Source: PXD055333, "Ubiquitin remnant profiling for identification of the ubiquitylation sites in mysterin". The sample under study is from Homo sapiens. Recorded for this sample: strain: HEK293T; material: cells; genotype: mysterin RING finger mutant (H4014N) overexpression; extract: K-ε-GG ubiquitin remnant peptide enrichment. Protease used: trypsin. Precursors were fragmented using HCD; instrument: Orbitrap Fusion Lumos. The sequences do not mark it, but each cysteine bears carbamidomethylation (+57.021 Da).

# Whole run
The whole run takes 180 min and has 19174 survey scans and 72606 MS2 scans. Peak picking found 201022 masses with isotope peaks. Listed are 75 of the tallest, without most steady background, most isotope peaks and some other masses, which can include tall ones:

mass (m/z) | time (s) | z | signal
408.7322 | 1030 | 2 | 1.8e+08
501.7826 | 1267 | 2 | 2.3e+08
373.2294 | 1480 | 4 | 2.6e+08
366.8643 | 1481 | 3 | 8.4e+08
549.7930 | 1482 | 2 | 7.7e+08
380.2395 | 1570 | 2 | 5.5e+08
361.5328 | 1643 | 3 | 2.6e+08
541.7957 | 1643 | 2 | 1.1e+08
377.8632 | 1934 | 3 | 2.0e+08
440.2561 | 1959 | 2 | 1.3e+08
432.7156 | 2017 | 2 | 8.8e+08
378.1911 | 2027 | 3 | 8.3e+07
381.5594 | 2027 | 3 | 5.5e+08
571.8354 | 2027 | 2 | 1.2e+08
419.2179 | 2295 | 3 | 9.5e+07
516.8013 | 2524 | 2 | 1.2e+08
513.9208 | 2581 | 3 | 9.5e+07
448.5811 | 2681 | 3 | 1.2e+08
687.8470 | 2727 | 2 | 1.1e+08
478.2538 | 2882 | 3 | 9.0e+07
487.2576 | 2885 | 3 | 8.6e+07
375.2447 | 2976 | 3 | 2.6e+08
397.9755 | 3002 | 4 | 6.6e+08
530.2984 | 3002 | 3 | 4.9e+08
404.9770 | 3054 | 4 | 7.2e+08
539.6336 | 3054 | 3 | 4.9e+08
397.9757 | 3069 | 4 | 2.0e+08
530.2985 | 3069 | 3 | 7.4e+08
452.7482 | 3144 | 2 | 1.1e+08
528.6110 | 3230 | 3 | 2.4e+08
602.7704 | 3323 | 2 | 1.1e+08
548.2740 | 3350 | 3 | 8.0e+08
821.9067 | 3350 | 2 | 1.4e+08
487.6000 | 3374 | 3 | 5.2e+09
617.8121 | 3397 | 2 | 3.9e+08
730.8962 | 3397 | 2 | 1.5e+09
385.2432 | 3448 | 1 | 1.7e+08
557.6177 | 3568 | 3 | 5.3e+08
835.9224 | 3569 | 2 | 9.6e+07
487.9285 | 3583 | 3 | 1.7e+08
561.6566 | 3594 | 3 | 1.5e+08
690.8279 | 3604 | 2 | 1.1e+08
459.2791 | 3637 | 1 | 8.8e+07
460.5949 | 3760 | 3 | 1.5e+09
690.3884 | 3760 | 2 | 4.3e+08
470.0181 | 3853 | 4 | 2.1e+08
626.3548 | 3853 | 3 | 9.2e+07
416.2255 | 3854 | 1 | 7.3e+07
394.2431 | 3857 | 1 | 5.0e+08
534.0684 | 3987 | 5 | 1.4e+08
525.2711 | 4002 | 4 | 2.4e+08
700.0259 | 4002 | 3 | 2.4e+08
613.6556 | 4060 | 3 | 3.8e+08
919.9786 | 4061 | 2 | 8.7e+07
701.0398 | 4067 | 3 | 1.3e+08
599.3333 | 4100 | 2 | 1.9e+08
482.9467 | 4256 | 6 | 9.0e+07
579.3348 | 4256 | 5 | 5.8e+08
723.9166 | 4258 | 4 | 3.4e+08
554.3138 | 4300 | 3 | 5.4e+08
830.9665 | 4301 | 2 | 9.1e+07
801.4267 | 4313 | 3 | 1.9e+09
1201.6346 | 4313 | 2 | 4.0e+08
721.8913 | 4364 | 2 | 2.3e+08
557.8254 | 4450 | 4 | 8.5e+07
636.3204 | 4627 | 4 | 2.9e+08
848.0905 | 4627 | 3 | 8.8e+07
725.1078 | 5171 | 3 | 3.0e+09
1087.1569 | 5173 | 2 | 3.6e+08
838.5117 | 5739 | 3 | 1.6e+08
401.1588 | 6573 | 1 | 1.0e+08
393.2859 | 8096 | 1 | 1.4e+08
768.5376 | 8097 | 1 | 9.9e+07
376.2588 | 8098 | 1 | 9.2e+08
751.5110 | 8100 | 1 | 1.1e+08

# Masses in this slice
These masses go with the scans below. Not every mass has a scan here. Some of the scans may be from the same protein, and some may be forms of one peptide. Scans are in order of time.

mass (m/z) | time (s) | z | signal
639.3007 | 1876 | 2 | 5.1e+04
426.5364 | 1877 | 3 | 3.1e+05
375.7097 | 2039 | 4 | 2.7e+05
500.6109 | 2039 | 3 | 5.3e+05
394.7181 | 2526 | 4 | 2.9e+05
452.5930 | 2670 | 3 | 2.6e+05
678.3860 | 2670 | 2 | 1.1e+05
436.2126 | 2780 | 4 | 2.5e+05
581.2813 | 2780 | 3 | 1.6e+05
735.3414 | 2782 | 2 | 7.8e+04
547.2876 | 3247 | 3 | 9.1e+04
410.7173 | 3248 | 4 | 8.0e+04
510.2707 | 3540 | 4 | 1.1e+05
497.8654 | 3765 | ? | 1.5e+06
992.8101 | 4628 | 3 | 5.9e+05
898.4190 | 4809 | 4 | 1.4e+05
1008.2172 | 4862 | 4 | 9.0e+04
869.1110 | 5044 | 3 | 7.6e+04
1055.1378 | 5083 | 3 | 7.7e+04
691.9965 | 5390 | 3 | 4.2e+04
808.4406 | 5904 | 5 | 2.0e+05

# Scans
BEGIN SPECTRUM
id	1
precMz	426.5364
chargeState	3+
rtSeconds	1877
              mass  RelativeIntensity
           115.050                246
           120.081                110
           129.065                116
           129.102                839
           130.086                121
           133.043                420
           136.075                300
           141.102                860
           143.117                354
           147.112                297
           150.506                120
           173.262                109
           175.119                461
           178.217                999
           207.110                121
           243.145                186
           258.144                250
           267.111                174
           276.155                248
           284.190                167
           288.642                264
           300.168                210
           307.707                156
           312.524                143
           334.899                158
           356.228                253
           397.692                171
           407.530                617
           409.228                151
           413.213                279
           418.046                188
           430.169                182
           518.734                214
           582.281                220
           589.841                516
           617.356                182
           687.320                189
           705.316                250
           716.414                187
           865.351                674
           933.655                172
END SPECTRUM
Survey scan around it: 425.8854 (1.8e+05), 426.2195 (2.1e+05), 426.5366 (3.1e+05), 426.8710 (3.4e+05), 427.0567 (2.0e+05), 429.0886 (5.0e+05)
Fragment matches:
- y1+ +K, 147.112
- y2+ +E, 276.155
- y3+ +H, 413.213
- y3++, 207.110
- y4++ +Y, 288.642
- y5+ +E, 705.316
- y6+ +C, 865.351
- b2+ +K[+114.0429]G, 300.168
- y1-H2O+, 129.102
- y1-NH3+, 130.086
- y2-H2O+, 258.144
- internal-EYH, 430.169
- immonium C(cam), 133.043
- immonium Y, 136.075
First choice: K[+114.0429]GICEYHEK
Estimated confidence: near certain, 99%
Competing matches: none in contention
Protein: Protein SGT1 homolog (SUGT1, Q9Y2Z0)

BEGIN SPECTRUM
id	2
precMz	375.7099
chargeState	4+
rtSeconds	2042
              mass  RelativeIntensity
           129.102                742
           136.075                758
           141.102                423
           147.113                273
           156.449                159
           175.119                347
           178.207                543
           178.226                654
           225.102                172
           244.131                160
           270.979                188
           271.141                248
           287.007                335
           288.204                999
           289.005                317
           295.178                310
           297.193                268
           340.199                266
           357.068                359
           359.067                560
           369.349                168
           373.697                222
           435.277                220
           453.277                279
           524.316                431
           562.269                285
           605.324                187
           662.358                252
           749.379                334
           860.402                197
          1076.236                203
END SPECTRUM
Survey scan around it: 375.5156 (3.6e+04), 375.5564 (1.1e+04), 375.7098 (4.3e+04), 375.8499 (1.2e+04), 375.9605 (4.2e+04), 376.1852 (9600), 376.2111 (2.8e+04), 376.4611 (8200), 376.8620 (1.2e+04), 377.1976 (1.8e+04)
Fragment matches:
- y1+ +K, 147.113
- y4+ +DK[+114.0429]T, 605.324
- y5+ +G, 662.358
- y6+ +S, 749.379
- b4+, 340.199
- b5+ +L, 453.277
- b6+ +A, 524.316
- y1-H2O+, 129.102
- y7-NH3+, 860.402
- b5-H2O+, 435.277
First choice: KGPGLAVQSGDK[+114.0429]TK
Estimated confidence: near certain, 99%
Competing matches: none in contention
Protein: RNA-binding protein 14 (RBM14, Q96PK6)

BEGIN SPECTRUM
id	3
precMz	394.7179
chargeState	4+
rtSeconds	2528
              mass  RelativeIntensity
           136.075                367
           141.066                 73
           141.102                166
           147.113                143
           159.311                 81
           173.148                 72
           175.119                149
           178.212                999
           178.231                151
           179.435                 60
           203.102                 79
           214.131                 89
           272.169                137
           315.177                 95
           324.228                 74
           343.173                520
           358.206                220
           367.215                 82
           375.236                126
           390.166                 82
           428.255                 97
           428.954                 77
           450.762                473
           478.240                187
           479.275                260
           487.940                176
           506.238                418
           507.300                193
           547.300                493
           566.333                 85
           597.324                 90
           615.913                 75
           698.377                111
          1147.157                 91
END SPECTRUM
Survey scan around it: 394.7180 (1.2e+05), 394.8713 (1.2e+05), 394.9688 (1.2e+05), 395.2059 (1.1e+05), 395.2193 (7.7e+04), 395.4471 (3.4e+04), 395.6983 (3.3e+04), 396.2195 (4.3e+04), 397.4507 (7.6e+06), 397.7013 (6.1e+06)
Fragment matches:
- y1+ +R, 175.119
- y2+ +P, 272.169
- y5++ +TWR, 358.206
- y6++ +K[+114.0429], 479.275
- b2+ +RG, 214.131
- b3+ +E, 343.173
- b4+ +Y, 506.238
- y4-NH3+, 597.324
- y5-NH3+, 698.377
- a3+, 315.177
- a4+, 478.240
- immonium Y, 136.075
First choice: RGEYIK[+114.0429]TWRPR
Estimated confidence: near certain, 99%
Competing matches: none in contention
Protein: RAC-alpha serine/threonine-protein kinase (AKT1, P31749) (or a close relative)

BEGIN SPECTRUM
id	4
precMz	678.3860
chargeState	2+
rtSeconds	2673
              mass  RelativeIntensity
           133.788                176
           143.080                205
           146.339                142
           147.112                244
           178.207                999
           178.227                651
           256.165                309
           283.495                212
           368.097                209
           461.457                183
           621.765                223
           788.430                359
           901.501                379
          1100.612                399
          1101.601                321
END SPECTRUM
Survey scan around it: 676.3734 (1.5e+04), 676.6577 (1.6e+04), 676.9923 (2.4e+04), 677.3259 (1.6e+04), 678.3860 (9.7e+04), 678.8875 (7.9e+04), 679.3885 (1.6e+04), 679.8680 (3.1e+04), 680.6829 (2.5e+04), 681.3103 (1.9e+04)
Fragment matches:
- y1+ +K, 147.112
- y6+, 788.430
- y7+ +L, 901.501
- y9+ +AQ, 1100.612
- b2+ +AA, 143.080
- b3+ +I, 256.165
First choice: AAIAQLNGK[+114.0429]EVK
Estimated confidence: very likely, 90%
Competing matches: none in contention
Protein: RNA-binding protein 14 (RBM14, Q96PK6)

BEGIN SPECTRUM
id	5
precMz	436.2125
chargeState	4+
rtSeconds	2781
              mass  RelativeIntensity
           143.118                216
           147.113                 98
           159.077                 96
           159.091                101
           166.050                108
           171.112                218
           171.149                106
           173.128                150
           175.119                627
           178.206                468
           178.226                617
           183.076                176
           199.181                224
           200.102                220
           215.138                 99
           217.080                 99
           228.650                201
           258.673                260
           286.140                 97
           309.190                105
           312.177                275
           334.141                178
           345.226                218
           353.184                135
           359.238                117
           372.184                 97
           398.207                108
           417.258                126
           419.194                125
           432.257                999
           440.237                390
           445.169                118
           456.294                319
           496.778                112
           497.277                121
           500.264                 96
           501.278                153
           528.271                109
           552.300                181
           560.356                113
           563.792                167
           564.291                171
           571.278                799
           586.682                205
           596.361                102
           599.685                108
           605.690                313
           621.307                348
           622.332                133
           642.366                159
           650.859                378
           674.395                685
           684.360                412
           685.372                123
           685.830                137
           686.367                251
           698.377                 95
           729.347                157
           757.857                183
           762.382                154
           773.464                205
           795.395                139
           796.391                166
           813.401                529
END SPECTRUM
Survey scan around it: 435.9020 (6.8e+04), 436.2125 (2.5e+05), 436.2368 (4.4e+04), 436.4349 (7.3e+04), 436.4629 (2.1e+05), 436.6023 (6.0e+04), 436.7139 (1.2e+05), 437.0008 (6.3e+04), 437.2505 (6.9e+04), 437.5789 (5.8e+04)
Fragment matches:
- y1+ +R, 175.119
- y2+ +H, 312.177
- y3+ +Q, 440.237
- y4+ +M, 571.278
- y4++, 286.140
- y5+ +I, 684.360
- y6+ +E, 813.401
- y7++ +K[+114.0429], 528.271
- y8++ +A, 563.792
- y9++ +D, 621.307
- y10++ +E, 685.830
- y11++ +S, 729.347
- y12++ +G, 757.857
- b2+ +LG, 171.112
- b5+ +GGS, 372.184
- y6-H2O+, 795.395
- y6-H2O++, 398.207
- a2+, 143.118
- y8++ 13C, 564.291
First choice: LGGGSEDAK[+114.0429]EIMQHR
Estimated confidence: near certain, 99%
Competing matches: none in contention
Protein: RAC-alpha serine/threonine-protein kinase (AKT1, P31749)

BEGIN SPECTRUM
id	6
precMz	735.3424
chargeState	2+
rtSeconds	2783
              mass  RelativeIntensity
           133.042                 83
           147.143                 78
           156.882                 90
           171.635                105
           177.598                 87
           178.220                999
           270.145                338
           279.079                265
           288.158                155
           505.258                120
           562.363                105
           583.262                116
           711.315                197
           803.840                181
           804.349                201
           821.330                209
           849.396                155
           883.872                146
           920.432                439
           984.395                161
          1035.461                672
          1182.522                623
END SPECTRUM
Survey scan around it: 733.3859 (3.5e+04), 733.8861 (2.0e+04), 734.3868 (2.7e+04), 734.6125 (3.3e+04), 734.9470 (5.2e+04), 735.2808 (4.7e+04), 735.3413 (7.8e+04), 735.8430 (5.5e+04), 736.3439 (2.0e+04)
Fragment matches:
- y6+, 849.396
- y7+ +A, 920.432
- y8+ +D, 1035.461
- y9+ +F, 1182.522
- b3+ +SSI, 288.158
- b3-H2O+, 270.145
First choice: SSIFDADEEK[+114.0429]SK
Estimated confidence: likely, 70%
Competing matches: SSIFDADEEKSK[+114.0429] (long shot, 20%)
Protein: ADP-ribosylation factor-binding protein GGA2 (GGA2, Q9UJY4)

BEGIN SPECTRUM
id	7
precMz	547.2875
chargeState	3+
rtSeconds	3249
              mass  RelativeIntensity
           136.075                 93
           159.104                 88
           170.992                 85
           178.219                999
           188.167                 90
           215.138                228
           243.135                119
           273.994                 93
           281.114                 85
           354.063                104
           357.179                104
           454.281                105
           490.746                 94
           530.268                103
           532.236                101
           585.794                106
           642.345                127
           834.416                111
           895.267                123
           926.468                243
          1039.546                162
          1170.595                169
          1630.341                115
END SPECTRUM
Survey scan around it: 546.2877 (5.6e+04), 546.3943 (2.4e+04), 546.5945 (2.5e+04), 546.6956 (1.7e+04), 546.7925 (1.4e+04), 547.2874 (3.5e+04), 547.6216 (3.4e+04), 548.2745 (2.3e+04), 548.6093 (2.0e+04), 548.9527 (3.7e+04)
Fragment matches:
- y4+, 454.281
- y7+ +DK[+114.0429]D, 926.468
- y8+ +L, 1039.546
- y9+ +M, 1170.595
- y9++, 585.794
- y10++ +L, 642.345
- b2+ +LE, 243.135
- b3+ +N, 357.179
- a2+, 215.138
First choice: LENLMLDK[+114.0429]DGHIK
Estimated confidence: near certain, 98%
Competing matches: none in contention
Protein: RAC-alpha serine/threonine-protein kinase (AKT1, P31749) (or a close relative)

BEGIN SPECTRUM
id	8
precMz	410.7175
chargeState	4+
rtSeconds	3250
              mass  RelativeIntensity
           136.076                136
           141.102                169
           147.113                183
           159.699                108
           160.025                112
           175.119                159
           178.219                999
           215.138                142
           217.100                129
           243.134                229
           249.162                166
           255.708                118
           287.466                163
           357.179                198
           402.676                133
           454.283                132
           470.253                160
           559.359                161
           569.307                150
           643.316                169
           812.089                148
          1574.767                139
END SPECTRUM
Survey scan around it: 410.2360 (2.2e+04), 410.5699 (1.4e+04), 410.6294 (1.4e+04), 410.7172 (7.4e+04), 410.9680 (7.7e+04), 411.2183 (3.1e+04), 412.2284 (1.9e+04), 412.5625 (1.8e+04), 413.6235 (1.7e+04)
The same neutral mass as scan 7, at another charge and at about the same time. Shared peaks include that scan's b2+, b3+ and y4+.
Fragment matches:
- y1+ +K, 147.113
- y4+ +GHI, 454.283
- y5+ +D, 569.307
- b2+ +LE, 243.134
- b3+ +N, 357.179
- a2+, 215.138
First choice: LENLMLDK[+114.0429]DGHIK
Estimated confidence: near certain, 99%
Competing matches: none in contention
Protein: RAC-alpha serine/threonine-protein kinase (AKT1, P31749) (or a close relative)

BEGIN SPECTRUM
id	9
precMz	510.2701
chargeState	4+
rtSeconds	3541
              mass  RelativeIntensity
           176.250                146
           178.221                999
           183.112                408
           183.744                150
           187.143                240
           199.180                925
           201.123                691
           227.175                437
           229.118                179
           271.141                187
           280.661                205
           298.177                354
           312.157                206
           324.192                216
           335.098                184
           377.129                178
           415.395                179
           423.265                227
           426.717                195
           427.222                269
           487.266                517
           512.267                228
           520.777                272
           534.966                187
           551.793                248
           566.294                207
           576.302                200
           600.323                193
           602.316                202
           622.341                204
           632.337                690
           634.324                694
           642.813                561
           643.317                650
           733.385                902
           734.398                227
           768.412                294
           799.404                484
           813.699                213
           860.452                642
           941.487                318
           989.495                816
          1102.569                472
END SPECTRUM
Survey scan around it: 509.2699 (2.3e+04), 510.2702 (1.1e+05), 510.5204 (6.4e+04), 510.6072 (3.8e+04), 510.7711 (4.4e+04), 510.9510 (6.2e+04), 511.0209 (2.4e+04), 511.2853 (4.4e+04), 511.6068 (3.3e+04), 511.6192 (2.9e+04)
Fragment matches:
- y5+, 632.337
- y6+ +T, 733.385
- y8+ +AH, 941.487
- y9++ +V, 520.777
- y11++ +DE, 642.813
- y13++ +AK[+114.0429], 799.404
- y14+++ +V, 566.294
- b2+ +EV, 229.118
- y7-H2O++, 426.717
- y9-NH3++, 512.267
- b3-H2O+, 324.192
- b4-H2O+, 423.265
- b10-NH3++, 576.302
- a2+, 201.123
- y11++ 13C, 643.317
First choice: EVIVAK[+114.0429]DEVAHTLTENR
Estimated confidence: near certain, 99%
Competing matches: none in contention
Protein: RAC-alpha serine/threonine-protein kinase (AKT1, P31749)

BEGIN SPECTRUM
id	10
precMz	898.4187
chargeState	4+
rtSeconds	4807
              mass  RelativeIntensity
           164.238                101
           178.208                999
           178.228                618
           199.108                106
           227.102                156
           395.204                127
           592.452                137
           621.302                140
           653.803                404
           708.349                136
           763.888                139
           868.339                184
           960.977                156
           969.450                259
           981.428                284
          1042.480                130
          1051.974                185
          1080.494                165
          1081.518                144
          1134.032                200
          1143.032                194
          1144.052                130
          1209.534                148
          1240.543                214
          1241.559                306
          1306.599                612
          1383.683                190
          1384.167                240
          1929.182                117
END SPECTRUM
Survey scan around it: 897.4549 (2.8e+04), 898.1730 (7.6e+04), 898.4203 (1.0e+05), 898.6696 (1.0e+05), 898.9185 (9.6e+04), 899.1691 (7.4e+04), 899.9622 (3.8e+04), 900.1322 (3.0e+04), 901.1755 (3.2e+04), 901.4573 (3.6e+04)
Fragment matches:
- y3+ +YGR, 395.204
- y7+, 868.339
- y8+ +L, 981.428
- y9+ +V, 1080.494
- y10+ +E, 1209.534
- y11+ +P, 1306.599
- y11++, 653.803
- b17++, 969.450
- b20++ +YLA, 1143.032
- b20-H2O++, 1134.032
First choice: EGIKDGATMK[+114.0429]TFCGTPEYLAPEVLEDNDYGR
Estimated confidence: long shot, 30%
Competing matches: EGIK[+114.0429]DGATMKTFCGTPEYLAPEVLEDNDYGR (long shot, 30%); other (toss-up, 40%)
Protein: RAC-alpha serine/threonine-protein kinase (AKT1, P31749), if the peptide is right

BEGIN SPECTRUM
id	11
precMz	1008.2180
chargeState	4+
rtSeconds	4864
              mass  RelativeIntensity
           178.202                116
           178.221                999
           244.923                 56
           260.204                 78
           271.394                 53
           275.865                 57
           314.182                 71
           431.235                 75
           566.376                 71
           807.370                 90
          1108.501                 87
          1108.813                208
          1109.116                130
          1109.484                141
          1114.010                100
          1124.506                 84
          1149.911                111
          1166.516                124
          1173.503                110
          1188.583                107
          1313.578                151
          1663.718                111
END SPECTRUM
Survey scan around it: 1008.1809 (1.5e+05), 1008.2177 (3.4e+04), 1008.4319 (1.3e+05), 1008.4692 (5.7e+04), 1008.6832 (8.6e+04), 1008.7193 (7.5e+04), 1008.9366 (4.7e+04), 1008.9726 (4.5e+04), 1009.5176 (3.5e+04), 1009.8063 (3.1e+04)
Fragment matches:
- y4+, 431.235
- y8+, 807.370
- y11+ +NST, 1109.484
- y12+ +G, 1166.516
- y13+ +F, 1313.578
- b11+, 1188.583
First choice: TK[+114.0429]KPGAGDTAFPGTGGFSATFDYQQAFGNSTGGFDGQAR via the M+1 peak
Estimated confidence: long shot, 30%
Competing matches: TKK[+114.0429]PGAGDTAFPGTGGFSATFDYQQAFGNSTGGFDGQAR via the M+1 peak (long shot, 30%); other (toss-up, 40%)
Protein: RNA-binding protein 14 (RBM14, Q96PK6), if the peptide is right

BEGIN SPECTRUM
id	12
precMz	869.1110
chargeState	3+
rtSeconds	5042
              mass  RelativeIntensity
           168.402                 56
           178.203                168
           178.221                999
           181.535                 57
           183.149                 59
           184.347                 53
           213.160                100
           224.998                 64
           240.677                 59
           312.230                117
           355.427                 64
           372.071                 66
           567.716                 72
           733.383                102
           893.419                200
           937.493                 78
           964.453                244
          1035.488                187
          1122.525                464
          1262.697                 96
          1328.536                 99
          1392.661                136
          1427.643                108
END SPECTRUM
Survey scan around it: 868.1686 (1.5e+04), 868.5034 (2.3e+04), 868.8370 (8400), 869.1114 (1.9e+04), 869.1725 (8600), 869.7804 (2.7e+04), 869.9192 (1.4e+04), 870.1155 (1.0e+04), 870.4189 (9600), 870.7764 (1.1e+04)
Fragment matches:
- y6+, 733.383
- y7+ +C, 893.419
- y8+ +A, 964.453
- y9+ +A, 1035.488
- y10+ +S, 1122.525
- y13+ +GNV, 1392.661
- a2+, 183.149
First choice: PLNTWK[+114.0429]IFVGNVSAACTSQELR
Estimated confidence: very likely, 90%
Competing matches: none in contention
Protein: RNA-binding protein 14 (RBM14, Q96PK6)

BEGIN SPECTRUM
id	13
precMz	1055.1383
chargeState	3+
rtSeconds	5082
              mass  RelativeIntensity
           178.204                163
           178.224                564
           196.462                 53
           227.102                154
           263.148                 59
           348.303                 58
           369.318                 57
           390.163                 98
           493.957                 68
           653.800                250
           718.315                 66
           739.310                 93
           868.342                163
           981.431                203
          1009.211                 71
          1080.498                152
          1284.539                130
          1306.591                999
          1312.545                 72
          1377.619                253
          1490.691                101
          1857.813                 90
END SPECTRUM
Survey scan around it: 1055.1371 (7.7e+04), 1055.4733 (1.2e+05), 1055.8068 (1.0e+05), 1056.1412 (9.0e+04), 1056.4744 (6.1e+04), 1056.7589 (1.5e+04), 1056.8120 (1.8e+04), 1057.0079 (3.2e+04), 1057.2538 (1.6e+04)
Fragment matches:
- y6+, 739.310
- y7+ +E, 868.342
- y8+ +L, 981.431
- y9+ +V, 1080.498
- y11+ +PE, 1306.591
- y11++, 653.800
- y12+ +A, 1377.619
- y13+ +L, 1490.691
- b6+, 718.315
- b11+, 1284.539
- b16+, 1857.813
- internal-PE, 227.102
- internal-PEY, 390.163
First choice: DGATMK[+114.0429]TFCGTPEYLAPEVLEDNDYGR
Estimated confidence: very likely, 90%
Competing matches: none in contention
Protein: RAC-alpha serine/threonine-protein kinase (AKT1, P31749) (or a close relative)

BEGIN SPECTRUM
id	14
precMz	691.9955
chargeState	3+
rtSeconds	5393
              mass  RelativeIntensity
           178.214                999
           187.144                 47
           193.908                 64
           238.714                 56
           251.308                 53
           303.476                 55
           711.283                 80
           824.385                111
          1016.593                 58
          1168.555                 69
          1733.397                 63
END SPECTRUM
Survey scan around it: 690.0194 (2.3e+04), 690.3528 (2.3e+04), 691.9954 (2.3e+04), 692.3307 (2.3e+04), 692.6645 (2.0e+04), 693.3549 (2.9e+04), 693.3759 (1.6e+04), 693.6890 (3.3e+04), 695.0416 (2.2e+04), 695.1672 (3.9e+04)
Fragment matches:
- y5+, 711.283
- y6+ +I, 824.385
- a2+, 187.144
First choice: LTEFVADMTK[+114.0429]IFDNCR
Estimated confidence: toss-up, 60%
Competing matches: other (toss-up, 40%)
Protein: Nucleosome-remodeling factor subunit BPTF (BPTF, Q12830), if the peptide is right

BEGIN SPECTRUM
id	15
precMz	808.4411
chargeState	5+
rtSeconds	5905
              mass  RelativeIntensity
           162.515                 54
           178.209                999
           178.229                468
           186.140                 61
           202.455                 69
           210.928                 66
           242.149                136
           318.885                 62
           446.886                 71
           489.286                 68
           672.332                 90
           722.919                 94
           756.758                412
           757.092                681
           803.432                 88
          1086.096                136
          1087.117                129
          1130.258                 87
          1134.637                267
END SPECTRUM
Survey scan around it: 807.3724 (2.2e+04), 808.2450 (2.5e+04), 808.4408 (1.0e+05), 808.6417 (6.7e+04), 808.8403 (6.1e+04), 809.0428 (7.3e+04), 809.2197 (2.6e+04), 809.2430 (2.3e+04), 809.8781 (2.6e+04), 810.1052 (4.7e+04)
Fragment matches:
- y12++, 722.919
- y19++, 1086.096
- y20++ +P, 1134.637
- y20+++, 756.758
- b2+ +LQ, 242.149
- internal-PASSSK[+114.0429], 672.332
- y20+++ 13C, 757.092
First choice: LQPASSSK[+114.0429]LPAFSPLMPPAVISQMLLLDNPHKEPIR via the M+1 peak
Estimated confidence: toss-up, 60%
Competing matches: other (toss-up, 40%)
Protein: ADP-ribosylation factor-binding protein GGA2 (GGA2, Q9UJY4), if the peptide is right

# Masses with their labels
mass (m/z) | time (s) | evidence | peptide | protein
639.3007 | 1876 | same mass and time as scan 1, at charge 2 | K[+114.0429]GICEYHEK | SUGT1
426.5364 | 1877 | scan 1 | K[+114.0429]GICEYHEK | SUGT1
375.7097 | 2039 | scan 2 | KGPGLAVQSGDK[+114.0429]TK | RBM14
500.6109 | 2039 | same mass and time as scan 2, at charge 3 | KGPGLAVQSGDK[+114.0429]TK | RBM14
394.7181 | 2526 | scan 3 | RGEYIK[+114.0429]TWRPR | AKT1 (or a close relative)
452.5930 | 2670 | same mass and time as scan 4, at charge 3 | AAIAQLNGK[+114.0429]EVK | RBM14
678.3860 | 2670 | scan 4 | AAIAQLNGK[+114.0429]EVK | RBM14
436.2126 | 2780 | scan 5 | LGGGSEDAK[+114.0429]EIMQHR | AKT1
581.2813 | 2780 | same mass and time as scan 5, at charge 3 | LGGGSEDAK[+114.0429]EIMQHR | AKT1
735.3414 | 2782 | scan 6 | SSIFDADEEK[+114.0429]SK (site uncertain) | GGA2
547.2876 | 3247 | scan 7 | LENLMLDK[+114.0429]DGHIK | AKT1 (or a close relative)
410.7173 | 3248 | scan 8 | LENLMLDK[+114.0429]DGHIK | AKT1 (or a close relative)
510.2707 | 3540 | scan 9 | EVIVAK[+114.0429]DEVAHTLTENR | AKT1
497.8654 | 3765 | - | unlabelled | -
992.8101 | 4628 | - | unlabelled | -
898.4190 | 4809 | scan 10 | EGIKDGATMK[+114.0429]TFCGTPEYLAPEVLEDNDYGR (only a guess) | AKT1, if the peptide is right
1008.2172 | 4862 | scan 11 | TK[+114.0429]KPGAGDTAFPGTGGFSATFDYQQAFGNSTGGFDGQAR via the M+1 peak (only a guess) | RBM14, if the peptide is right
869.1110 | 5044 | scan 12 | PLNTWK[+114.0429]IFVGNVSAACTSQELR | RBM14
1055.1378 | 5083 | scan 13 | DGATMK[+114.0429]TFCGTPEYLAPEVLEDNDYGR | AKT1 (or a close relative)
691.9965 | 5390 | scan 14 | LTEFVADMTK[+114.0429]IFDNCR (uncertain) | BPTF, if the peptide is right
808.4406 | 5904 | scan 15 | LQPASSSK[+114.0429]LPAFSPLMPPAVISQMLLLDNPHKEPIR via the M+1 peak (uncertain) | GGA2, if the peptide is right

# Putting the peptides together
- Scans 2, 4 and 12: 3 peptides of RNA-binding protein 14 (RBM14, Q96PK6). These scans cover residues 75-96, 127-138 and 153-166 of its 669 residues. Scan 11 may belong here too.
- Scans 3, 5, 7, 8, 9 and 13: 5 peptides of RAC-alpha serine/threonine-protein kinase (AKT1, P31749). These scans cover residues 15-25, 184-200, 277-289, 302-328 and 392-406 of its 480 residues. 3 of the peptides could also come from a close relative. Scan 10 may belong here too.